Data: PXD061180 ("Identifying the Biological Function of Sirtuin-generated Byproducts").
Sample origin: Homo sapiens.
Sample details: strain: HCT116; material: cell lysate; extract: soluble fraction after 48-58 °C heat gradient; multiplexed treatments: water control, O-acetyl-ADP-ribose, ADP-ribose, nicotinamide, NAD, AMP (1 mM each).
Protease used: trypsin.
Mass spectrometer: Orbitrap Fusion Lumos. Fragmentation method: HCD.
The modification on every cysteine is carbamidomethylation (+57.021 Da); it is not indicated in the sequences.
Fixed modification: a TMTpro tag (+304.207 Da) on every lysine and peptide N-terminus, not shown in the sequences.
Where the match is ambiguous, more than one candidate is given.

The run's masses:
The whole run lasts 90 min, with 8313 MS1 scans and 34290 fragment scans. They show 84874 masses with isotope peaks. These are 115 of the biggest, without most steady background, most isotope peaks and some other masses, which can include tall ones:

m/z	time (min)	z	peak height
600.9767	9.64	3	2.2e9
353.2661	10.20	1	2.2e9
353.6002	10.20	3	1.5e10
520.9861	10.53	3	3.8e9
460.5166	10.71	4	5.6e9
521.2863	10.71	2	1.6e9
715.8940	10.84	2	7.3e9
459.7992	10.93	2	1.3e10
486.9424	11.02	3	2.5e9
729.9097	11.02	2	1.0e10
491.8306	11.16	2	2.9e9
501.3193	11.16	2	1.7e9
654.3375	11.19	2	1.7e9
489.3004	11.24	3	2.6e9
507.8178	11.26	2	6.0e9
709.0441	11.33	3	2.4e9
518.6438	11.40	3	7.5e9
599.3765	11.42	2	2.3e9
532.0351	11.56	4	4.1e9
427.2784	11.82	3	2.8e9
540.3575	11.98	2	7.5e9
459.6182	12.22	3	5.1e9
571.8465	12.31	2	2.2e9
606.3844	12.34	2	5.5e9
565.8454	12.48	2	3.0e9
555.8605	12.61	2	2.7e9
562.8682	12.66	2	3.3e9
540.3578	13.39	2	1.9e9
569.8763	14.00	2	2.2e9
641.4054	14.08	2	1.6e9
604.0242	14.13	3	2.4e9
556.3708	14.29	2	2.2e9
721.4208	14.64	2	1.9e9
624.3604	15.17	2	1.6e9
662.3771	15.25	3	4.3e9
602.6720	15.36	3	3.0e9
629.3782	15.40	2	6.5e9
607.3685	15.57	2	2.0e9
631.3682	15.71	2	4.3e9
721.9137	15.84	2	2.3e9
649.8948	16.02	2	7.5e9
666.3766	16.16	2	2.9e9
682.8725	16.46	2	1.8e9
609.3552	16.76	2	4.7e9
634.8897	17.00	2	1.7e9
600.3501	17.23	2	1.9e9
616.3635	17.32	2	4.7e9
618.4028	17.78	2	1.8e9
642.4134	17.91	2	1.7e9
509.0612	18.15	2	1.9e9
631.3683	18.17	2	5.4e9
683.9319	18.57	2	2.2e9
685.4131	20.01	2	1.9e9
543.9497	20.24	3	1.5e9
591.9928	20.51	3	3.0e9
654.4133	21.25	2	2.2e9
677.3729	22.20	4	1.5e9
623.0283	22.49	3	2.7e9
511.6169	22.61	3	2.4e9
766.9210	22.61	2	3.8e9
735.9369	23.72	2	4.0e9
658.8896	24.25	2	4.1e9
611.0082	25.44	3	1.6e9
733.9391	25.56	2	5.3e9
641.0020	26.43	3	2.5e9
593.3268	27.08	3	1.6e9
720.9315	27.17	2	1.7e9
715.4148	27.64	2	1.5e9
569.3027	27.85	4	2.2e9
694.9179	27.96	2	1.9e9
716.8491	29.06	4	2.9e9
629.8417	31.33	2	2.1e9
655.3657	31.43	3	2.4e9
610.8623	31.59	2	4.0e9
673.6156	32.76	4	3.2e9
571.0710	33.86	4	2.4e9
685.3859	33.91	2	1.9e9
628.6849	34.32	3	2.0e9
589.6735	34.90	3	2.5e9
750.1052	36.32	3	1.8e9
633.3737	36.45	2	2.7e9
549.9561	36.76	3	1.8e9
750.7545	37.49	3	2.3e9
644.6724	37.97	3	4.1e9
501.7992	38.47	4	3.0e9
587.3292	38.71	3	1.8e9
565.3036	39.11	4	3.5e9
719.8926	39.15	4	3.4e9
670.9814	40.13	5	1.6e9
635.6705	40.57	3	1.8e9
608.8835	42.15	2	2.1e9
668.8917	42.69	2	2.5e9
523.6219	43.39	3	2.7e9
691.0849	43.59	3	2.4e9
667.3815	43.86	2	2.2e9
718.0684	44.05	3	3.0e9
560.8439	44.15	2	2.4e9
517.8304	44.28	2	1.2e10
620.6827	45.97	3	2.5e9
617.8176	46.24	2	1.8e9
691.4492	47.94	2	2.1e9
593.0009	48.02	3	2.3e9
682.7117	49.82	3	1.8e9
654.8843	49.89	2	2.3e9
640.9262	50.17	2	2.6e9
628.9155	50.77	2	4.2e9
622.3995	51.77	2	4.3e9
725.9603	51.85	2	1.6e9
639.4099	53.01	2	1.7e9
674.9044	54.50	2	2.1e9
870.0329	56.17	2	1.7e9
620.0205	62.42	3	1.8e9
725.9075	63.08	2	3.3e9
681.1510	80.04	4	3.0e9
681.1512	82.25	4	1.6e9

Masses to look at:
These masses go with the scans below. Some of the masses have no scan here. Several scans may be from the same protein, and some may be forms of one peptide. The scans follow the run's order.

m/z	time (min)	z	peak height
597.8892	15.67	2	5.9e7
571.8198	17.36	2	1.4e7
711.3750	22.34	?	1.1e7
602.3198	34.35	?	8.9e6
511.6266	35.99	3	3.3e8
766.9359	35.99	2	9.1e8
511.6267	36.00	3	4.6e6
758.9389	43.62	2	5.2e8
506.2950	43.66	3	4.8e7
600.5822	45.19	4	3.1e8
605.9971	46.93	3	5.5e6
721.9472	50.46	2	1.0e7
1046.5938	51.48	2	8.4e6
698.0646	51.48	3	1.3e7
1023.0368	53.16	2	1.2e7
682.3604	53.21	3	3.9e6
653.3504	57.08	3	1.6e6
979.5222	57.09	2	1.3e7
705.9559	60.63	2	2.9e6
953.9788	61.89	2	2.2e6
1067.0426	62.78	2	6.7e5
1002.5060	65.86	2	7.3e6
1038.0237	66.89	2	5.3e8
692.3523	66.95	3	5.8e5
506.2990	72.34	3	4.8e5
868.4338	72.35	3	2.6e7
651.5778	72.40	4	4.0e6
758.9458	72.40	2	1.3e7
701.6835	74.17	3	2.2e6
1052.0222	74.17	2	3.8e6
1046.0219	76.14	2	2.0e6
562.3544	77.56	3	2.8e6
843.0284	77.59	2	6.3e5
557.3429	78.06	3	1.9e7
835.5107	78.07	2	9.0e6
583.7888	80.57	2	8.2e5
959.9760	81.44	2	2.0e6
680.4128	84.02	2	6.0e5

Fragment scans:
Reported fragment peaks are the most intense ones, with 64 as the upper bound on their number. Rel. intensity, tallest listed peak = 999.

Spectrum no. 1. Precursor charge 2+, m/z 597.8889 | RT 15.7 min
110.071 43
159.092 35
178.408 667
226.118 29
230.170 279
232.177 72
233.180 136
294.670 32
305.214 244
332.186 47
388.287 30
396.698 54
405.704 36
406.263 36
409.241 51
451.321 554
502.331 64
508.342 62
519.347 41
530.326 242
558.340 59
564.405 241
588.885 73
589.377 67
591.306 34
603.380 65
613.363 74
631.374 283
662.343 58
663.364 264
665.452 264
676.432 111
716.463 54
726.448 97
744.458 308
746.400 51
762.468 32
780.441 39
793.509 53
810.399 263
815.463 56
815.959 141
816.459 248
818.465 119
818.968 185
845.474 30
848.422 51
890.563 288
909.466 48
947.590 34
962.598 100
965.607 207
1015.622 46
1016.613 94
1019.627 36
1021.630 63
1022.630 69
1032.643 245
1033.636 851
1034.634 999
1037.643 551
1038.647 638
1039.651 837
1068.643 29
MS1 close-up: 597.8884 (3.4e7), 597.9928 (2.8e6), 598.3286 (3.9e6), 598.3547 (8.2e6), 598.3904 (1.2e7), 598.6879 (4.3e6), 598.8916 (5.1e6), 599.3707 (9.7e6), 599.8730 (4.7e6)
Interpretation: no peptide assigned

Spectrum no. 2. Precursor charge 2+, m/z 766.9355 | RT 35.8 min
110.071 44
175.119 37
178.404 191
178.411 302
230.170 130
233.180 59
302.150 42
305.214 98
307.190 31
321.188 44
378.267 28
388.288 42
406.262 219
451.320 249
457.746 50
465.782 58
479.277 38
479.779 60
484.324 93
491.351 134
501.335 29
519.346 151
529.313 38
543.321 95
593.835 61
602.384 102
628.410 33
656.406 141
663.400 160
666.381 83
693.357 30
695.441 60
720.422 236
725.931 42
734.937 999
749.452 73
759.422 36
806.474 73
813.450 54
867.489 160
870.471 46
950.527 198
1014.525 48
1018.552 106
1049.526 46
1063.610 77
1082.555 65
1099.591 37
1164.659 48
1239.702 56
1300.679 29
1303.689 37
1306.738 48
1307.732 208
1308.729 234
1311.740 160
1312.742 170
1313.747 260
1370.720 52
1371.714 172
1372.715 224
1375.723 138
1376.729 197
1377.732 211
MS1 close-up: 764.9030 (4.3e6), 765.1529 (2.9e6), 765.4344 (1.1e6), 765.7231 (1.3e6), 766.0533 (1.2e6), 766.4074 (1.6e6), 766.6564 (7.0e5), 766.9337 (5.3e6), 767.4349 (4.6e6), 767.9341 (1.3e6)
Interpretation: TIM(+15.99)FGPDK
Certainty: near certain, 99%
Protein: Calnexin (CANX, P27824)
Fragment annotation: 734.937: parent-CH4SO^2; 451.320: y1; 720.422: y4; 406.262: b1; 950.527: y6-CH4SO; 867.489: y5; 663.400: y3; 519.346: b2; 491.351: a2; 1018.552: b7-CH4SO; 602.384: b3-CH4SO; 305.214: cleaved tag; 666.381: b3; 1063.610: y7-CH4SO; 806.474: b5-CH4SO; 749.452: b4-CH4SO; 1082.555: b7; 813.450: b4; 1014.525: y6; 870.471: b5; 302.150: internal FGP; 501.335: b2-H2O; 378.267: a1

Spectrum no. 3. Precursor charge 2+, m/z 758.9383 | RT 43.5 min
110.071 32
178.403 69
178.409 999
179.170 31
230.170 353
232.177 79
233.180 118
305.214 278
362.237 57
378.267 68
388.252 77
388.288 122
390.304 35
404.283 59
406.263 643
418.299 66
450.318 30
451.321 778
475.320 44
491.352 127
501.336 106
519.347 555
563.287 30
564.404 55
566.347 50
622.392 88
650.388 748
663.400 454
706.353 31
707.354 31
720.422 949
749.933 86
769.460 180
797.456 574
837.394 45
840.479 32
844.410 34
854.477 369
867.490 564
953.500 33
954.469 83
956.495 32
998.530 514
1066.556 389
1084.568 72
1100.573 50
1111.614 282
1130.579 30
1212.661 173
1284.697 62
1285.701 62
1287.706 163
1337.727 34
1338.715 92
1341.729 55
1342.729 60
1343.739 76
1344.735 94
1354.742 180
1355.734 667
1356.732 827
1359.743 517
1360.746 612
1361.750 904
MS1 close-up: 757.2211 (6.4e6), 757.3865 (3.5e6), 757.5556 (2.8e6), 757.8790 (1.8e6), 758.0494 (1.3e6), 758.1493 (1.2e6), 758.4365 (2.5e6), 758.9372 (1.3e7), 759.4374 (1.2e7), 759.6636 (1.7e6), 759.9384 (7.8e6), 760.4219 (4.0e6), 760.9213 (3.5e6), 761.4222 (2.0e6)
Compared with scan 2, the neutral mass is about 15.99 Da lighter. The peaks in common include that scan's b1, b2, y1, y3, y4 and y5. Shifted by that mass: that scan's b3 to 650.388, b4 to 797.456, b5 to 854.477, b7 to 1066.556, y6 to 998.530.
Interpretation: TIMFGPDK
Certainty: near certain, 99%
Protein: Calnexin (CANX, P27824)
Fragment annotation: 720.422: y4; 451.321: y1; 650.388: b3; 406.263: b1; 797.456: b4; 867.490: y5; 519.347: b2; 998.530: y6; 663.400: y3; 1066.556: b7; 854.477: b5; 1111.614: y7; 305.214: cleaved tag; 769.460: a4; 491.352: a2; 501.336: b2-H2O; 622.392: a3; 749.933: parent-H2O^2; 378.267: a1; 566.347: y2

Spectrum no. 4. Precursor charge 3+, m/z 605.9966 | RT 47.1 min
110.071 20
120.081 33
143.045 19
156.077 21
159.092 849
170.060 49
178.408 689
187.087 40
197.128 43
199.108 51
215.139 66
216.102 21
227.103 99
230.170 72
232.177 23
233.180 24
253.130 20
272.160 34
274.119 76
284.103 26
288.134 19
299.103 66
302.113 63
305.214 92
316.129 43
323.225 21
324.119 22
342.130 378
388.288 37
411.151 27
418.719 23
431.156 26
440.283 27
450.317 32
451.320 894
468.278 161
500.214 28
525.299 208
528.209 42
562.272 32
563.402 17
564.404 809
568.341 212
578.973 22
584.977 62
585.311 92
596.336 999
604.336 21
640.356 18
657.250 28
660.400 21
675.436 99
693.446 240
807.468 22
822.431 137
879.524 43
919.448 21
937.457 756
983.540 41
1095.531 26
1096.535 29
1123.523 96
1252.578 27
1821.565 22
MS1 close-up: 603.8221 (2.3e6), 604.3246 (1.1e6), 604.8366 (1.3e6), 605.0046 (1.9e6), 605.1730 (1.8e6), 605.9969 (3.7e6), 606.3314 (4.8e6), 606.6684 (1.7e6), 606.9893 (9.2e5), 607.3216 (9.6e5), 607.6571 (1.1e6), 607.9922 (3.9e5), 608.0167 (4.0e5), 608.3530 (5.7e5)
Interpretation: YGAPEDWELK
Certainty: near certain, 99%
Protein: Tubulin-specific chaperone E (TBCE, Q15813)
Fragment annotation: 596.336: b3; 451.320: y1; 159.092: imm(W); 564.404: y2; 937.457: b6; 342.130: internal PED; 693.446: y3; 568.341: a3; 525.299: b2; 468.278: b1; 822.431: b5; 227.103: internal PE; 675.436: y3-H2O; 305.214: cleaved tag; 274.119: internal DW-CO; 302.113: internal DW; 199.108: internal PE-CO; 879.524: y4; 316.129: internal WE; 528.209: internal PEDW; 657.250: internal PEDWE; 440.283: a1; 1252.578: b8; 431.156: internal EDW; 324.119: internal PED-H2O; 919.448: b6-H2O; 288.134: internal WE-CO

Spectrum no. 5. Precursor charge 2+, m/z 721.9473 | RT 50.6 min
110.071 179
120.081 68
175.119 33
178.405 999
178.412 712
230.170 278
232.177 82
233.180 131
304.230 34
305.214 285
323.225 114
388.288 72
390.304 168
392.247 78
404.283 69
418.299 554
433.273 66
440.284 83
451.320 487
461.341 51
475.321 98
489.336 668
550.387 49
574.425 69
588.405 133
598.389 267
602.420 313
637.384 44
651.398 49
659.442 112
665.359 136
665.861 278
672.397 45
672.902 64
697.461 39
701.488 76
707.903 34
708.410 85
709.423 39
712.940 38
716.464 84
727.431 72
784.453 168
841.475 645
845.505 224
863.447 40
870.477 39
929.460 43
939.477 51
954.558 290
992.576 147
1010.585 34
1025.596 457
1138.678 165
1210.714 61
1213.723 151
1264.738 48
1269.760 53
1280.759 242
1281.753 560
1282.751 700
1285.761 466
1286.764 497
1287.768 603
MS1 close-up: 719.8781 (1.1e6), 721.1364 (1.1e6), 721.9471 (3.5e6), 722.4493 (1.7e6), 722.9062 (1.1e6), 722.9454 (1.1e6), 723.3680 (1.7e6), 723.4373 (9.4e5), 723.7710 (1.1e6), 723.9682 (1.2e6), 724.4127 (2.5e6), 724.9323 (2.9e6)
Interpretation: LAIGGEFK
Certainty: near certain, 99%
Protein: Importin subunit beta-1 (KPNB1, Q14974)
Fragment annotation: 489.336: b2; 841.475: y5; 418.299: b1; 451.320: y1; 1025.596: y7; 602.420: b3; 954.558: y6; 305.214: cleaved tag; 598.389: y2; 845.505: b6; 784.453: y4; 390.304: a1; 992.576: b7; 659.442: b4; 716.464: b5; 727.431: y3; 574.425: a3; 120.081: imm(F); 461.341: a2; 709.423: y3-H2O; 712.940: parent-H2O^2

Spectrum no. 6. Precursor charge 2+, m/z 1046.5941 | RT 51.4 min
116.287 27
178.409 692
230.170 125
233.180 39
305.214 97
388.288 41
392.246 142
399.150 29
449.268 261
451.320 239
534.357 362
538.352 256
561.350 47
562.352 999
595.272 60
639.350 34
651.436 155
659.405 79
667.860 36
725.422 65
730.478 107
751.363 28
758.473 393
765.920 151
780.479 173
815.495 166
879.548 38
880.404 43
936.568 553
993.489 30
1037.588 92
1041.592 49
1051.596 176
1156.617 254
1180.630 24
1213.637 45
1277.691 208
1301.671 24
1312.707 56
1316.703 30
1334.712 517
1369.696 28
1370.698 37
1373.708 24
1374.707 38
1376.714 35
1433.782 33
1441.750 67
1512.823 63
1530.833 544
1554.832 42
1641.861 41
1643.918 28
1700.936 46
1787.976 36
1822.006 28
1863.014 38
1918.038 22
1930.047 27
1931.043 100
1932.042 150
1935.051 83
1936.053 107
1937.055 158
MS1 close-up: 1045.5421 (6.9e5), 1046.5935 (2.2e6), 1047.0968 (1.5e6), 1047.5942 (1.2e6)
Interpretation: SGLPVGPEN(+0.98)GVELSK
Certainty: near certain, 99%
Protein: Signal recognition particle receptor subunit alpha (SRPRA, P08240)
Fragment annotation: 562.352: b3; 936.568: y6; 1530.833: y12; 1334.712: y10; 758.473: b5; 534.357: a3; 449.268: b2; 538.352: y2; 1156.617: b9; 451.320: y1; 1277.691: y9; 1051.596: y7; 780.479: y4; 815.495: b6; 651.436: y3; 765.920: y12^2; 392.246: b1; 730.478: a5; 305.214: cleaved tag; 1037.588: parent-H2O^2; 659.405: b4; 1441.750: b12; 1512.823: y12-H2O; 595.272: internal PVGPEN(+0.98); 1312.707: b11; 1041.592: b8; 1700.936: y14; 1213.637: b10; 1554.832: b13; 1641.861: b14; 879.548: y5; 667.860: y10^2; 639.350: y9^2; 1433.782: y11; 1316.703: y10-H2O; 399.150: internal GPEN(+0.98); 1643.918: y13; 1180.630: y8

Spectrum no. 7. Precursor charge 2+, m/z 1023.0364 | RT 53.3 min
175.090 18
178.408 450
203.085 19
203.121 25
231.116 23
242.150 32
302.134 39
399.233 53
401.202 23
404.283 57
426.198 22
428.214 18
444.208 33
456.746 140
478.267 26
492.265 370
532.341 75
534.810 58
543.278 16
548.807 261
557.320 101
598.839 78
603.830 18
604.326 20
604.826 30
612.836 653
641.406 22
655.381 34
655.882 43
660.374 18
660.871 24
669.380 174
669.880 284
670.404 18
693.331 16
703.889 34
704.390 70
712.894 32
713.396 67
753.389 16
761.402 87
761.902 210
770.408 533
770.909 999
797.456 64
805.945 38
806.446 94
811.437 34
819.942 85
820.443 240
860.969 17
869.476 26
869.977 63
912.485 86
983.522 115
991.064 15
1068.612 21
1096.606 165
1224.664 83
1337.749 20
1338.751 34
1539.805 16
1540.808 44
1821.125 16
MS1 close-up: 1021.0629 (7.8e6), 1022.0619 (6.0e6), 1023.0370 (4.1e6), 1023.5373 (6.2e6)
Interpretation: VQHQDALQISDVVMAS
Certainty: near certain, 99%
Protein: Importin subunit beta-1 (KPNB1, Q14974)
Fragment annotation: 612.836: b8^2; 770.408: b11^2; 669.880: b9^2+i; 669.380: b9^2; 1096.606: b7; 983.522: b6; 761.402: b11-H2O^2; 912.485: b5; 819.942: b12^2; 1224.664: b8; 532.341: b2; 797.456: b4; 404.283: b1; 302.134: internal SDV; 703.889: b10-H2O^2; 444.208: internal QISD; 712.894: b10^2; 242.150: internal LQ; 869.476: b13^2; 203.121: internal VM-CO; 660.871: b9-NH3^2; 401.202: internal SDVV; 231.116: internal VM; 641.406: a3; 1068.612: a7; 1337.749: b9; 604.326: b8-NH3^2; 203.085: internal MA; 175.090: internal MA-CO; 428.214: internal QDAL; 660.374: b9-H2O^2; 603.830: b8-H2O^2; 860.969: b13-NH3^2; 1539.805: b11

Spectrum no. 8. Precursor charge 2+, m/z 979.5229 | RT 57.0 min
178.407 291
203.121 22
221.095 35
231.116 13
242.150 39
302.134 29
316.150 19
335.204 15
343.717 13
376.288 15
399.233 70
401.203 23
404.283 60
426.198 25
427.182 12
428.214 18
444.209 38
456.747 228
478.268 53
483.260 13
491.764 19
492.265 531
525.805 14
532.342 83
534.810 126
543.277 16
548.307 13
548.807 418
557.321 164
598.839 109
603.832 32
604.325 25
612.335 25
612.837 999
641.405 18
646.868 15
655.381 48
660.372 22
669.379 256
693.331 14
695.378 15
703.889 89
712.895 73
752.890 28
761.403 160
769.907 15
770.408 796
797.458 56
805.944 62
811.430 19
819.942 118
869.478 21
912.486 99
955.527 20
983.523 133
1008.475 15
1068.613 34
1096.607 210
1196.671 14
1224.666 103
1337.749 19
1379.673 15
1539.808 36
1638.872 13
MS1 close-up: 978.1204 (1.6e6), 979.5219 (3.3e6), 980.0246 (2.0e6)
Relative to scan 7, the neutral mass is about 87.03 Da lighter. Shared peaks include scan 7's b8^2, b9, b9^2, b10^2, b11, b11^2, b12^2 and b13^2.
Interpretation: VQHQDALQISDVVMA
Certainty: near certain, 99%
Protein: Importin subunit beta-1 (KPNB1, Q14974)
Fragment annotation: 612.837: b8^2; 770.408: b11^2; 548.807: b7^2; 669.379: b9^2; 1096.607: b7; 761.403: b11-H2O^2; 983.523: b6; 819.942: b12^2; 1224.666: b8; 912.486: b5; 703.889: b10-H2O^2; 532.342: b2; 712.895: b10^2; 404.283: b1; 797.458: b4; 242.150: internal LQ; 444.209: internal QISD; 1539.808: b11; 221.095: y2; 1068.613: a7; 603.832: b8-H2O^2; 302.134: internal SDV; 604.325: b8-NH3^2; 401.203: internal SDVV; 660.372: b9-H2O^2; 203.121: internal VM-CO; 869.478: b13^2; 955.527: a6; 811.430: b12-NH3^2; 1337.749: b9; 316.150: internal ISD; 428.214: internal QDAL; 641.405: a3; 376.288: a1; 1196.671: a8; 231.116: internal VM; 1638.872: b12

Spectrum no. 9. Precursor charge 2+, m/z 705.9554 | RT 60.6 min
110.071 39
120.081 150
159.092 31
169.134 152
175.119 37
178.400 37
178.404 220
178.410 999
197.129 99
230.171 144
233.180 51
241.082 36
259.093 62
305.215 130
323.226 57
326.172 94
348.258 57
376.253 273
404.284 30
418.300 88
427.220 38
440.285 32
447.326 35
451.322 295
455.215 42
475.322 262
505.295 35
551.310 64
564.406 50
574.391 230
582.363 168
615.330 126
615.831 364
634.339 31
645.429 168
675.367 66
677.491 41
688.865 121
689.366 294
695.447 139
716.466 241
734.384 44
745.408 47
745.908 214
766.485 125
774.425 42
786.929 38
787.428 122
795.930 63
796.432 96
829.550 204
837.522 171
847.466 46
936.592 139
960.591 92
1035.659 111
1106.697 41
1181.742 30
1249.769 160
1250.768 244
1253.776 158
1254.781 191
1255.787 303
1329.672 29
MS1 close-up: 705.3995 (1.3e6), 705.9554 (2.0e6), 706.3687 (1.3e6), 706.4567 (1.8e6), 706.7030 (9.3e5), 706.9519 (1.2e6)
Interpretation: AVVAALMK
Certainty: near certain, 99%
Protein: Signal recognition particle receptor subunit alpha (SRPRA, P08240)
Fragment annotation: 451.322: y1; 376.253: b1; 475.322: b2; 716.466: b5; 574.391: b3; 829.550: b6; 837.522: y5; 582.363: y2; 645.429: b4; 936.592: y6; 695.447: y3; 305.215: cleaved tag; 766.485: y4; 1035.659: y7; 960.591: b7; 348.258: a1; 447.326: a2

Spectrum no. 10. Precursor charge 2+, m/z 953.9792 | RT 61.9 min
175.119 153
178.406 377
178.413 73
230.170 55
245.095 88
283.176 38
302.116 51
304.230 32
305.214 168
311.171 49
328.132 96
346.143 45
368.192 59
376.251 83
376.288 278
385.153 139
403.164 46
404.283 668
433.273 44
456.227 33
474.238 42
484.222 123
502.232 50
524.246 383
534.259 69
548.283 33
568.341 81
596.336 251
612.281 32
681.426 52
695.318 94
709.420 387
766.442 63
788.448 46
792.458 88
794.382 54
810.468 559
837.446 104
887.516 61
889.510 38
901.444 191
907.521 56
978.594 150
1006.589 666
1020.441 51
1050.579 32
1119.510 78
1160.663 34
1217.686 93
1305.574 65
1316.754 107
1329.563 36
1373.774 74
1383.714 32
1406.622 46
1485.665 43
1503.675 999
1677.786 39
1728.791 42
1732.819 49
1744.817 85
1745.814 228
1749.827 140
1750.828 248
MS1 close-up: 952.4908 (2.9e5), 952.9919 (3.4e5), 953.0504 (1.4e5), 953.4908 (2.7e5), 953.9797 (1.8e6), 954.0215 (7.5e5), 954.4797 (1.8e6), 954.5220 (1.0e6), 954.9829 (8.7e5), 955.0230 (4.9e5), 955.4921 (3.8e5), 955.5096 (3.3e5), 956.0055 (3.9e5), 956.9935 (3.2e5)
Interpretation: VPTGEVYFADSFDR
Certainty: near certain, 99%
Protein: Calnexin (CANX, P27824)
Fragment annotation: 1503.675: y13; 404.283: b1; 524.246: y4; 376.288: a1; 305.214: cleaved tag; 175.119: y1; 1119.510: y9; 1305.574: y11; 887.516: b6; 1020.441: y8; 788.448: b5; 1406.622: y12; 1485.665: y13-H2O; 1050.579: b7; 1383.714: b10

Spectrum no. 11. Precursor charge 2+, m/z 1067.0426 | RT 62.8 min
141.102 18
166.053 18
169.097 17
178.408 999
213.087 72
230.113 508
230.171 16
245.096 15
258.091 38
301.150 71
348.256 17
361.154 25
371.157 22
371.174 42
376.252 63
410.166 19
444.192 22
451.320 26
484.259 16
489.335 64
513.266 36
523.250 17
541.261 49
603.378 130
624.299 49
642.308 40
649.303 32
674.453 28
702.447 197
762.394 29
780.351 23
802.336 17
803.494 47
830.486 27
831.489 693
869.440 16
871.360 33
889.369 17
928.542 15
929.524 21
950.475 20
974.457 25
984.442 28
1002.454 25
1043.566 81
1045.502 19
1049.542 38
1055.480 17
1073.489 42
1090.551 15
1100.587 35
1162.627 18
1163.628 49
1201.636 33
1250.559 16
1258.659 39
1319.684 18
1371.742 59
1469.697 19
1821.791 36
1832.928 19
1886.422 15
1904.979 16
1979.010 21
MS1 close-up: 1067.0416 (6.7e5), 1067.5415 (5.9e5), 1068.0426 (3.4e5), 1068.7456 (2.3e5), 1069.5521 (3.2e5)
Interpretation: ALNVEPDGTGLTCSLAPN
Certainty: near certain, 99%
Protein: Peroxiredoxin-5, mitochondrial (PRDX5, P30044)
Fragment annotation: 831.489: b5; 230.113: y2; 702.447: b4; 603.378: b3; 1043.566: b7; 213.087: y2-NH3; 301.150: y3; 489.335: b2; 376.252: b1; 1371.742: b11; 541.261: internal PDGTGL; 803.494: a5; 1073.489: y11-NH3; 1258.659: b10; 1100.587: b8; 1201.636: b9; 674.453: a4; 361.154: internal CSL; 371.157: internal PDGT; 1832.928: b15; 141.102: internal AP-CO; 169.097: internal AP; 348.256: a1; 928.542: b6

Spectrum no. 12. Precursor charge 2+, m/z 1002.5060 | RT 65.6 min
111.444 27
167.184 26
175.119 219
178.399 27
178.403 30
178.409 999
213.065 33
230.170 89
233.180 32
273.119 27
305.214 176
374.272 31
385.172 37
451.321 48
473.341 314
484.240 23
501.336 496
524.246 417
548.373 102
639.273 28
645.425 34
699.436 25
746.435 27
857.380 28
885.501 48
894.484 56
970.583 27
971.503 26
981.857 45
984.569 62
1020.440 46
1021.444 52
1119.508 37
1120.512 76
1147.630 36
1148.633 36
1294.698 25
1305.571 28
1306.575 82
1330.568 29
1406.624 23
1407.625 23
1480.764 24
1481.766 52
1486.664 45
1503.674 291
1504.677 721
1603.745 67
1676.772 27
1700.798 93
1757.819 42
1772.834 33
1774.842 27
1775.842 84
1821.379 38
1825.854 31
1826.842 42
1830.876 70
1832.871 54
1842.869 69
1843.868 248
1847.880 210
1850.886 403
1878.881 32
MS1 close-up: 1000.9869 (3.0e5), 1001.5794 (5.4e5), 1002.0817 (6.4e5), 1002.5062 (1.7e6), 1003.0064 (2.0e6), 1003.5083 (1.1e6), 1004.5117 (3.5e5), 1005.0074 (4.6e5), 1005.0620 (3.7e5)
Against scan 10, the neutral mass is about 97.05 Da heavier. Shared peaks include scan 10's y1, y4, y8, y9, y11, y12 and y13. Shifted by that mass: that scan's b1 to 501.336 (b2 here), b5 to 885.501 (b6 here), b6 to 984.569 (b7 here), b7 to 1147.630 (b8 here), b10 to 1480.764 (b11 here).
Interpretation: PVPTGEVYFADSFDR
Certainty: near certain, 99%
Protein: Calnexin (CANX, P27824)
Fragment annotation: 501.336: b2; 524.246: y4; 473.341: a2; 1503.674: y13; 175.119: y1; 305.214: cleaved tag; 984.569: b7; 1021.444: y8+i; 885.501: b6; 1020.440: y8; 385.172: internal PTGE; 1119.508: y9; 1148.633: b8+i; 1147.630: b8; 374.272: a1; 1305.571: y11; 639.273: y5; 857.380: y7; 273.119: y2-NH3; 699.436: b4; 1294.698: b9; 1480.764: b11; 484.240: internal PTGEV; 1407.625: y12+i; 1406.624: y12

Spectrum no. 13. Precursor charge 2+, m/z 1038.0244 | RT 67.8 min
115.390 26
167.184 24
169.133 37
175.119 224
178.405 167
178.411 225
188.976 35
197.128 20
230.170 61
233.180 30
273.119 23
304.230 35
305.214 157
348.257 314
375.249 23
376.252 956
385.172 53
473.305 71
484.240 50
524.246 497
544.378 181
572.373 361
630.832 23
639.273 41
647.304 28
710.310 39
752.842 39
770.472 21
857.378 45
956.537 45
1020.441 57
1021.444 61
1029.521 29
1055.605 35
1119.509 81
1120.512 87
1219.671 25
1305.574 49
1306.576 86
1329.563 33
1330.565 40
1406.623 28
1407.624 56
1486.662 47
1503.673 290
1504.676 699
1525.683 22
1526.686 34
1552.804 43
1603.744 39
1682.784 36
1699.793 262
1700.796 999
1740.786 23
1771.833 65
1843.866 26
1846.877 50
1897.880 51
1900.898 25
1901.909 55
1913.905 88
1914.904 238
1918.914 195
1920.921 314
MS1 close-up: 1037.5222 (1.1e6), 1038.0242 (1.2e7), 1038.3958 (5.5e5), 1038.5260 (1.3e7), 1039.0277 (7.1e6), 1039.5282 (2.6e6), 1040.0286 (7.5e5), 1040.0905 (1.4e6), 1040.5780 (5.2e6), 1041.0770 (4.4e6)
Relative to scan 12, the neutral mass is about 71.04 Da heavier. The peaks in common include scan 12's y4, y5, y7, y8, y9, y11, y12 and y13. Moved by the same mass: scan 12's b2 to 572.373 (b3 here), b4 to 770.472 (b5 here), b6 to 956.537 (b7 here), b7 to 1055.605 (b8 here).
Interpretation: APVPTGEVYFADSFDR
Certainty: near certain, 99%
Protein: Calnexin (CANX, P27824)
Fragment annotation: 376.252: b1; 524.246: y4; 572.373: b3; 348.257: a1; 1503.673: y13; 1699.793: y15; 175.119: y1; 544.378: a3; 305.214: cleaved tag; 1120.512: y9+i; 1119.509: y9; 473.305: b2; 1021.444: y8+i; 1020.441: y8; 385.172: internal PTGE; 484.240: internal PTGEV; 1305.574: y11; 857.378: y7; 956.537: b7; 639.273: y5; 710.310: y6; 169.133: internal PV-CO; 1055.605: b8; 1406.623: y12; 647.304: internal PTGEVY; 273.119: y2-NH3; 770.472: b5; 197.128: internal PV

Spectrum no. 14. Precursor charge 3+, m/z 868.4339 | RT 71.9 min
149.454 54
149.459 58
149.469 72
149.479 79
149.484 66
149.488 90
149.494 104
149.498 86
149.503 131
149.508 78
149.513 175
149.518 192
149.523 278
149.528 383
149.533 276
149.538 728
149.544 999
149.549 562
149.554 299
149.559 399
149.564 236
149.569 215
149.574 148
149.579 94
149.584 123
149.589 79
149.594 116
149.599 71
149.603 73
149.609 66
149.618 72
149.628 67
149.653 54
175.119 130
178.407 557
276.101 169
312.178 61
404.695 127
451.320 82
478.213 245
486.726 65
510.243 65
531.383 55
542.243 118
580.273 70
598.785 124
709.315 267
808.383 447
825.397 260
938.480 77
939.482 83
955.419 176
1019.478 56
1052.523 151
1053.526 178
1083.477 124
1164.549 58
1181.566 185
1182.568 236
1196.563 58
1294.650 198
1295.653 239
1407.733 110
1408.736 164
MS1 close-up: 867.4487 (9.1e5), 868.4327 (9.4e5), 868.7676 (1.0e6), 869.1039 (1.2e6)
Interpretation: CDEVM(+15.99)QLLLENLGNENVHR
Certainty: near certain, 99%
Protein: Importin subunit beta-1 (KPNB1, Q14974)
Fragment annotation: 808.383: b4; 709.315: b3; 825.397: y7; 1295.653: y11+i; 1182.568: y10+i; 1294.650: y11; 1181.566: y10; 1053.526: y9+i; 955.419: b5; 1408.736: y12+i; 1052.523: y9; 175.119: y1; 1083.477: b6; 1407.733: y12; 939.482: y16-NH3^2; 938.480: y8; 580.273: b2; 312.178: y2; 1164.549: y10-NH3; 1196.563: b7; 1019.478: b6-CH4SO

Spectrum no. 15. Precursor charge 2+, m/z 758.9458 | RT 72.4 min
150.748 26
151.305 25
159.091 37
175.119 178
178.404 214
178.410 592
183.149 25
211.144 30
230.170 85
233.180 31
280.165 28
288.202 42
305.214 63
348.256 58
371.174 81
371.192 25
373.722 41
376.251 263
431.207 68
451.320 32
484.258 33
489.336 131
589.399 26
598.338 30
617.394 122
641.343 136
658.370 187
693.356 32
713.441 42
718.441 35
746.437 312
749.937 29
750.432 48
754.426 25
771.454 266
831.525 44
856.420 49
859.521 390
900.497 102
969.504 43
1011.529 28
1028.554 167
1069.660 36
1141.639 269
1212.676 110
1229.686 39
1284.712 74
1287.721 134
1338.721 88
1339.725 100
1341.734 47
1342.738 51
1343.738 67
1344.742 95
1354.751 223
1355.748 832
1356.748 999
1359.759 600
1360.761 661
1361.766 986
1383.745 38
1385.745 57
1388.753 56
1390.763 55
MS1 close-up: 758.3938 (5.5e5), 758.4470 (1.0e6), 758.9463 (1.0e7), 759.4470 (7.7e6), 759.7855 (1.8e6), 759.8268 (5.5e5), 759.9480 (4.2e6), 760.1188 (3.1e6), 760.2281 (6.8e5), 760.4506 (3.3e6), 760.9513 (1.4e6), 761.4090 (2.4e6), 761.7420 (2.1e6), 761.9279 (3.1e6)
Interpretation: ALQELPLCLR
Certainty: near certain, 99%
Protein: Cell death regulator Aven (AVEN, Q9NQS1)
Fragment annotation: 859.521: b5; 746.437: b4; 1141.639: y9; 771.454: y6; 376.251: b1; 658.370: y5; 175.119: y1; 1028.554: y8; 641.343: y5-NH3; 489.336: b2; 617.394: b3; 900.497: y7; 371.174: internal PLC; 431.207: y3-NH3; 305.214: cleaved tag; 348.256: a1; 750.432: parent-NH3^2; 831.525: a5; 288.202: y2; 1229.686: b8; 1069.660: b7; 718.441: a4; 484.258: internal LPLC; 749.937: parent-H2O^2; 1011.529: y8-NH3; 589.399: a3; 754.426: y6-NH3; 371.192: internal LQE

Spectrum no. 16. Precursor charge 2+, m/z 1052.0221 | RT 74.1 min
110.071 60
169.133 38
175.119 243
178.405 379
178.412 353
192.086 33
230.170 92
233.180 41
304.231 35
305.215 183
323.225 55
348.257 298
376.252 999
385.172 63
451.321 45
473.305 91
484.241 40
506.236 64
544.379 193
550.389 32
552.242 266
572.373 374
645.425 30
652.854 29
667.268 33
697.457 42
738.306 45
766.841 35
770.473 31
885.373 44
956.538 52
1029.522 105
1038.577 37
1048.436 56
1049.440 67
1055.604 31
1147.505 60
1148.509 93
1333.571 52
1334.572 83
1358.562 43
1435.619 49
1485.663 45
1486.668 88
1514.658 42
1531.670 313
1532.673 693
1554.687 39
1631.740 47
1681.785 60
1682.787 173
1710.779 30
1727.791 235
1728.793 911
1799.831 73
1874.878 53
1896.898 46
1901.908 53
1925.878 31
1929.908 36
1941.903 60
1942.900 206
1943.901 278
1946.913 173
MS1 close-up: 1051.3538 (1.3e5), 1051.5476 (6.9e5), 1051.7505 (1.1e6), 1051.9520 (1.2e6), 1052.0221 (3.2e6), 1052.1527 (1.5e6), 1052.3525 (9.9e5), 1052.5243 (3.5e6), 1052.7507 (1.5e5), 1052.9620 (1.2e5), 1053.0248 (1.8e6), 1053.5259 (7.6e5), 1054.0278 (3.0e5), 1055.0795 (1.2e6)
Compared with scan 13, the neutral mass is about 28.00 Da heavier. Shared peaks include scan 13's b1, b2, b3, b5, b7, b8 and y1. Shifted by that mass: scan 13's y4 to 552.242, y5 to 667.268, y6 to 738.306, y7 to 885.373, y8 to 1048.436.
Interpretation: APVPTGEVYFADS(+27.99)FDR
Certainty: very likely, 85%
Protein: Calnexin (CANX, P27824)
Fragment annotation: 376.252: b1; 572.373: b3; 1531.670: y13; 348.257: a1; 552.242: y4; 175.119: y1; 1727.791: y15; 544.379: a3; 305.215: cleaved tag; 473.305: b2; 1334.572: y11+i; 1049.440: y8+i; 385.172: internal PTGE; 1147.505: y9; 1048.436: y8; 1333.571: y11; 956.538: b7; 738.306: y6; 885.373: y7; 484.241: internal PTGEV; 667.268: y5; 770.473: b5; 1055.604: b8; 1710.779: y15-NH3

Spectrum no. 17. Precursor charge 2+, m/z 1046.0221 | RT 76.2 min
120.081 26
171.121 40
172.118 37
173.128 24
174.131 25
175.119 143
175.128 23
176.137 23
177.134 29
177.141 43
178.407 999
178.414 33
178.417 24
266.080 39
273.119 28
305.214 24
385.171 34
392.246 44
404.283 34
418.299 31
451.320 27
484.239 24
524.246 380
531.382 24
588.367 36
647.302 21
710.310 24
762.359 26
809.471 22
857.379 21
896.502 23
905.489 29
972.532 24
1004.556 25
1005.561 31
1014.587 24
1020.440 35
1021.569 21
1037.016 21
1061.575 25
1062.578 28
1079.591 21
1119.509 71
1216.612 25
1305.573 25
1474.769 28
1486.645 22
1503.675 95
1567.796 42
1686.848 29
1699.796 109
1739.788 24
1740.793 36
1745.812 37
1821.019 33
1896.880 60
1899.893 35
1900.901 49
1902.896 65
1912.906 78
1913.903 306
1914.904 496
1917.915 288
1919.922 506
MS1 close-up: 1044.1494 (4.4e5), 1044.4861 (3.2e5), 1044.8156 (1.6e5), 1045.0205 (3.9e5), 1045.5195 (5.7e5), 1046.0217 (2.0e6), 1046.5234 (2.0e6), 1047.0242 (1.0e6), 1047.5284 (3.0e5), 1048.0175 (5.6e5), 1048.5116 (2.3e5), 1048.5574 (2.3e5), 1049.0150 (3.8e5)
Interpretation: none found

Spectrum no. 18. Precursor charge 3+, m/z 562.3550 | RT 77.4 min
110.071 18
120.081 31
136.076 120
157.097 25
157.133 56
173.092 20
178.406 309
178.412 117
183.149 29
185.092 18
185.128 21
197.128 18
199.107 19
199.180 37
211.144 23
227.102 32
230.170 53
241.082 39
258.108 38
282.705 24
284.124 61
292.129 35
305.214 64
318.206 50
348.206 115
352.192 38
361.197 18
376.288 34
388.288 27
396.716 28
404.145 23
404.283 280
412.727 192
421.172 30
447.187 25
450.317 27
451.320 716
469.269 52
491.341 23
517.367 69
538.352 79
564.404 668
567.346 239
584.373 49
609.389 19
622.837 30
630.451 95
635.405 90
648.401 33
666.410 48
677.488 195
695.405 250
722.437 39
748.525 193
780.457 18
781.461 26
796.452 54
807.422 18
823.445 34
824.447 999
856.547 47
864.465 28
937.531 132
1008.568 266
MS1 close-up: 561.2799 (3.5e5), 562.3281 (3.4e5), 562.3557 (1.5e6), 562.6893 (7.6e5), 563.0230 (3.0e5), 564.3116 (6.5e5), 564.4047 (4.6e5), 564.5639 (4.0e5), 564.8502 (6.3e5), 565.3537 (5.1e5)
Interpretation: VYQEIAILK
Certainty: near certain, 99%
Protein: Calcium/calmodulin-dependent protein kinase kinase 1 (CAMKK1, Q8N5S9) (or a close relative)
Fragment annotation: 824.447: b4; 451.320: y1; 564.404: y2; 404.283: b1; 1008.568: b6; 695.405: b3; 567.346: b2; 677.488: y3; 748.525: y4; 937.531: b5; 136.076: imm(Y); 305.214: cleaved tag; 157.133: internal IA-CO; 796.452: a4; 258.108: internal QE; 292.129: internal YQ; 376.288: a1; 421.172: internal YQE; 282.705: y2^2; 185.128: internal IA; 807.422: b4-NH3

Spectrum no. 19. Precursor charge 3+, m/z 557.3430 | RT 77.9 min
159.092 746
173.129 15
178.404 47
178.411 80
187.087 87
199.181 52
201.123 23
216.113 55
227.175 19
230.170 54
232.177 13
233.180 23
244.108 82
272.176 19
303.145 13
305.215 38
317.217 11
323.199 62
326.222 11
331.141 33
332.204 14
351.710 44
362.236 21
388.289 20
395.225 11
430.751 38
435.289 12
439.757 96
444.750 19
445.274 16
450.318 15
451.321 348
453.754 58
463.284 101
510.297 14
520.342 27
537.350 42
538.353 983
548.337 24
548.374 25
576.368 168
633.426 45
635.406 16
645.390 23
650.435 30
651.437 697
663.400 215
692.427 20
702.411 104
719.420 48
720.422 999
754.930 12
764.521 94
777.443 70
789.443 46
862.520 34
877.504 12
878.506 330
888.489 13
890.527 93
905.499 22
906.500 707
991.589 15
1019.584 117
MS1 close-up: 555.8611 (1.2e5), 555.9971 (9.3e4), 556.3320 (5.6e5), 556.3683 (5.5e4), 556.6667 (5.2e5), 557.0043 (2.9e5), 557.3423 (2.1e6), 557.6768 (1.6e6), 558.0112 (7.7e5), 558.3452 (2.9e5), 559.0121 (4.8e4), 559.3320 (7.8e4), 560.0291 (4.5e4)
Interpretation: GTLSGWILSK
Certainty: near certain, 99%
Protein: Calnexin (CANX, P27824)
Fragment annotation: 720.422: b5; 538.353: y2; 159.092: imm(W); 906.500: b6; 651.437: y3; 451.321: y1; 878.506: a6; 663.400: b4; 576.368: b3; 1019.584: b7; 702.411: b5-H2O; 463.284: b2; 764.521: y4; 244.108: internal GW; 216.113: internal GW-CO; 199.181: internal IL-CO; 633.426: y3-H2O; 305.215: cleaved tag; 331.141: internal SGW; 520.342: y2-H2O; 548.374: a3; 201.123: internal LS; 645.390: b4-H2O; 362.236: b1; 692.427: a5; 227.175: internal IL; 445.274: b2-H2O; 635.406: a4; 991.589: a7; 173.129: internal LS-CO; 888.489: b6-H2O; 435.289: a2; 317.217: y3-H2O^2; 326.222: y3^2

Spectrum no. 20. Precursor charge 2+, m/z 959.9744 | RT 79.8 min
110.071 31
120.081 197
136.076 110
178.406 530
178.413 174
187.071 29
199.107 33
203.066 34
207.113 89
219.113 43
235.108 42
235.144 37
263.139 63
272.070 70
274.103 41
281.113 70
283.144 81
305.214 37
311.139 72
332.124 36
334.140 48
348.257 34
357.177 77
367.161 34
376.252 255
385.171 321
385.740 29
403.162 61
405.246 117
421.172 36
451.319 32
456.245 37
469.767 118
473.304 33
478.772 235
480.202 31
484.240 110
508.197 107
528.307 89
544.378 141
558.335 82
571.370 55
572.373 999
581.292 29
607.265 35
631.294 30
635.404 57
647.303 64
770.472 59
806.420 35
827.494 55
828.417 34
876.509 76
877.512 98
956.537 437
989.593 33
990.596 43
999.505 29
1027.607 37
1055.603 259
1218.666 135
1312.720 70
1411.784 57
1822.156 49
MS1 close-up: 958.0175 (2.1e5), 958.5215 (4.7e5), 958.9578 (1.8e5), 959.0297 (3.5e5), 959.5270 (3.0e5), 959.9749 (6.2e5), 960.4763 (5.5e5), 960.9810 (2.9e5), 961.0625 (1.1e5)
Relative to scan 13, this peptide measures about 156.10 Da lighter. Recurring here: that scan's b1, b2, b3, b5, b7 and b8.
Interpretation: APVPTGEVYFADSFD
Certainty: near certain, 99%
Protein: Calnexin (CANX, P27824)
Fragment annotation: 572.373: b3; 956.537: b7; 385.171: internal PTGE; 1055.603: b8; 376.252: b1; 120.081: imm(F); 544.378: a3; 1218.666: b9; 484.240: internal PTGEV; 136.076: imm(Y); 207.113: internal SF-CO; 283.144: internal YF-CO; 311.139: internal YF; 281.113: y2; 647.303: internal PTGEVY; 263.139: internal VY; 770.472: b5; 827.494: b6; 334.140: internal FAD; 219.113: internal FA; 235.108: internal SF; 274.103: internal ADS; 1027.607: a8; 235.144: internal VY-CO; 305.214: cleaved tag; 421.172: internal FADS; 203.066: internal DS; 348.257: a1; 473.304: b2; 199.107: internal PT; 187.071: internal GE; 581.292: internal PVPTGE

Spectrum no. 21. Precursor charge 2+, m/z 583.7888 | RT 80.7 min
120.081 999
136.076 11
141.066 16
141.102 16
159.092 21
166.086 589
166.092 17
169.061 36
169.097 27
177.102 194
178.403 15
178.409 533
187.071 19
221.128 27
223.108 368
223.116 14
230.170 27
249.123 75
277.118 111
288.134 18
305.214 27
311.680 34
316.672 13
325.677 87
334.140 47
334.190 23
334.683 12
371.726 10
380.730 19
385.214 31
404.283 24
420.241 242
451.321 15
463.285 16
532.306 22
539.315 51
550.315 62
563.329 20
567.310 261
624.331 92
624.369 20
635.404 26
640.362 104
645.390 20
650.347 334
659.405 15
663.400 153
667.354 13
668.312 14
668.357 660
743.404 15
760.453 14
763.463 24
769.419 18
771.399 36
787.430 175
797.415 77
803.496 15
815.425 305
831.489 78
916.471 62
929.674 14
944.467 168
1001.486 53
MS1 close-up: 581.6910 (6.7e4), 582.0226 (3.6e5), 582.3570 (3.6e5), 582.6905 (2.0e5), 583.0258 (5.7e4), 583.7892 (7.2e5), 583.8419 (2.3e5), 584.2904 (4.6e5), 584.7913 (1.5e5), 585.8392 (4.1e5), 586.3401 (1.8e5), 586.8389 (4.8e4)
Interpretation: DFTFEGF
Certainty: near certain, 99%
Protein: Protein zer-1 homolog (ZER1, Q7Z7L7)
Fragment annotation: 120.081: imm(F); 668.357: b3; 166.086: y1; 223.108: y2; 650.347: b3-H2O; 815.425: b4; 567.310: b2; 420.241: b1; 787.430: a4; 944.467: b5; 277.118: internal FE; 640.362: a3; 797.415: b4-H2O; 249.123: internal FT; 916.471: a5; 1001.486: b6; 539.315: a2; 334.140: y3-H2O; 169.061: internal EG-H2O; 221.128: internal FT-CO; 305.214: cleaved tag; 187.071: internal EG

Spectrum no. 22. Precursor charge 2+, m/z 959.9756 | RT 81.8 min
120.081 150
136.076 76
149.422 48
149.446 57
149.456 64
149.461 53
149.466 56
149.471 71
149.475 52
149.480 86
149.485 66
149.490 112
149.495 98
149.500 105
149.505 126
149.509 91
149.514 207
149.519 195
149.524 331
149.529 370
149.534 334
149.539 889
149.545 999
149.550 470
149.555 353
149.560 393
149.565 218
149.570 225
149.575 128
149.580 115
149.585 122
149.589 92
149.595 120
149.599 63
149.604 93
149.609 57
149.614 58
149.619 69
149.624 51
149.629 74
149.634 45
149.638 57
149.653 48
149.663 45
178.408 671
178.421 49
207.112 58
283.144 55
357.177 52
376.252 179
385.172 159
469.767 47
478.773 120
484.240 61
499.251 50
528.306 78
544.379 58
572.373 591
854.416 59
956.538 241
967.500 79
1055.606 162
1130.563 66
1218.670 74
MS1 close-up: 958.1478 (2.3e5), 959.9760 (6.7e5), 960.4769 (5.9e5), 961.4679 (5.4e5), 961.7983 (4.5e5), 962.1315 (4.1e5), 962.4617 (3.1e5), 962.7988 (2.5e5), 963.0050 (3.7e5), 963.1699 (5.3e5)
Same precursor as scan 20, but 2 min later. The peaks in common include scan 20's b1, b3, b7, b8 and b9.
Interpretation: APVPTGEVYFADSFD
Certainty: likely, 65%
Protein: Calnexin (CANX, P27824), if the peptide is right
Fragment annotation: 572.373: b3; 956.538: b7; 376.252: b1; 1055.606: b8; 120.081: imm(F); 136.076: imm(Y); 1218.670: b9; 544.379: a3

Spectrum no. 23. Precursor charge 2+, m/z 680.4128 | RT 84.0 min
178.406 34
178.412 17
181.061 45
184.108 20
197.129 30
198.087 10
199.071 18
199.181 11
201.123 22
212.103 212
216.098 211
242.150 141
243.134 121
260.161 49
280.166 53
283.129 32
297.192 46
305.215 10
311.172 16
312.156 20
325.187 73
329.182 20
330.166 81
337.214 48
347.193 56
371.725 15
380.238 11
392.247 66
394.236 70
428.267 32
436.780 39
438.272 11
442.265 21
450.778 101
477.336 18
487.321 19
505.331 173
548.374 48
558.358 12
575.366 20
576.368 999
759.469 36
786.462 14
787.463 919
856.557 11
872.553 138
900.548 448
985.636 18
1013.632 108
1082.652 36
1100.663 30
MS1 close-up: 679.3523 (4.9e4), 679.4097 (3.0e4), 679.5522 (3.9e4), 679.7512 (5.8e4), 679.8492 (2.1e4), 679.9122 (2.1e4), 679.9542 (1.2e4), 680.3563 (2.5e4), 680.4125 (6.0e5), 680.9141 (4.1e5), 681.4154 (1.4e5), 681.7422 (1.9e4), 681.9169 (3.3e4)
Interpretation: SLAPNIISQL
Certainty: near certain, 99%
Protein: Peroxiredoxin-5, mitochondrial (PRDX5, P30044)
Fragment annotation: 576.368: b3; 787.463: b5; 900.548: b6; 212.103: internal PN; 216.098: internal SQ; 505.331: b2; 242.150: y2-H2O; 872.553: a6; 243.134: y2-NH3; 1013.632: b7; 330.166: y3-NH3; 325.187: internal PNI; 392.247: b1; 347.193: y3; 260.161: y2; 548.374: a3; 1082.652: b8-H2O; 759.469: a5; 1100.663: b8; 201.123: internal IS; 442.265: y4-H2O; 184.108: internal PN-CO; 329.182: y3-H2O; 487.321: b2-H2O; 477.336: a2; 985.636: a7; 558.358: b3-H2O; 438.272: internal PNII; 198.087: internal SQ-H2O; 305.215: cleaved tag

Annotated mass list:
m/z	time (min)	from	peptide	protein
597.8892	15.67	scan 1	no label	-
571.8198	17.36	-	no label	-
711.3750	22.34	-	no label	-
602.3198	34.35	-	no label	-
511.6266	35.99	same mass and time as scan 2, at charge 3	TIM(+15.99)FGPDK	CANX
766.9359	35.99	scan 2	TIM(+15.99)FGPDK	CANX
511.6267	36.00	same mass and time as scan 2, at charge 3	TIM(+15.99)FGPDK	CANX
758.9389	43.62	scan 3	TIMFGPDK	CANX
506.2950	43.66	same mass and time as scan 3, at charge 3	TIMFGPDK	CANX
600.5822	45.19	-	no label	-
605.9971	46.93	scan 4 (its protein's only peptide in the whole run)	YGAPEDWELK	TBCE (rests on one peptide)
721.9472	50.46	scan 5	LAIGGEFK	KPNB1
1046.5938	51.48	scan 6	SGLPVGPEN(+0.98)GVELSK	SRPRA
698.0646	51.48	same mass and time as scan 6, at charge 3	SGLPVGPEN(+0.98)GVELSK	SRPRA
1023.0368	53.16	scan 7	VQHQDALQISDVVMAS	KPNB1
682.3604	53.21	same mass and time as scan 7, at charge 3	VQHQDALQISDVVMAS	KPNB1
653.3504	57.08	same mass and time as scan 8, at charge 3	VQHQDALQISDVVMA	KPNB1
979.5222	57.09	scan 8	VQHQDALQISDVVMA	KPNB1
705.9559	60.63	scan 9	AVVAALMK	SRPRA
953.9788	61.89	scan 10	VPTGEVYFADSFDR	CANX
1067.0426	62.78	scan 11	ALNVEPDGTGLTCSLAPN	PRDX5
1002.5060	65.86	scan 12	PVPTGEVYFADSFDR	CANX
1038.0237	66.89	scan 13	APVPTGEVYFADSFDR	CANX
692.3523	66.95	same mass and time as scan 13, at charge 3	APVPTGEVYFADSFDR	CANX
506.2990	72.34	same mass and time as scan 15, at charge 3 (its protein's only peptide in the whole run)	ALQELPLCLR	AVEN (rests on one peptide)
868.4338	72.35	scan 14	CDEVM(+15.99)QLLLENLGNENVHR	KPNB1
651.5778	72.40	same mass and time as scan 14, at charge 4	CDEVM(+15.99)QLLLENLGNENVHR	KPNB1
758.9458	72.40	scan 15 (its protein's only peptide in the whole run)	ALQELPLCLR	AVEN (rests on one peptide)
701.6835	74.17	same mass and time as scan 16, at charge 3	APVPTGEVYFADS(+27.99)FDR	CANX
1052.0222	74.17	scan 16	APVPTGEVYFADS(+27.99)FDR	CANX
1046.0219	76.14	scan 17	no label	-
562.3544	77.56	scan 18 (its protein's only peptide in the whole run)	VYQEIAILK	CAMKK1 (or a close relative) (rests on one peptide)
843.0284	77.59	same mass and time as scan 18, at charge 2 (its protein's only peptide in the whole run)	VYQEIAILK	CAMKK1 (or a close relative) (rests on one peptide)
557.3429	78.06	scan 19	GTLSGWILSK	CANX
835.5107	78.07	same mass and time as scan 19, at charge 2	GTLSGWILSK	CANX
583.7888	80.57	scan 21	DFTFEGF	ZER1
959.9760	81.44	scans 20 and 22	APVPTGEVYFADSFD	CANX
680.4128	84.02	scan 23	SLAPNIISQL	PRDX5

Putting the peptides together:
- Scans 2, 3, 10, 12, 13, 16, 19 and 20: 6 peptides of Calnexin (CANX, P27824). These scans cover residues 62-87 and 186-193 of its 592 residues. Scan 22 may belong here too.
- Scans 5, 7, 8 and 14: 4 peptides of Importin subunit beta-1 (KPNB1, Q14974). These scans cover residues 595-610, 689-707 and 722-729 of its 876 residues.
- Scans 6 and 9: 2 peptides of Signal recognition particle receptor subunit alpha (SRPRA, P08240). These scans cover residues 192-206 and 630-637 of its 638 residues.
- Scans 11 and 23: 2 peptides of Peroxiredoxin-5, mitochondrial (PRDX5, P30044). These scans cover residues 192-214 of its 214 residues.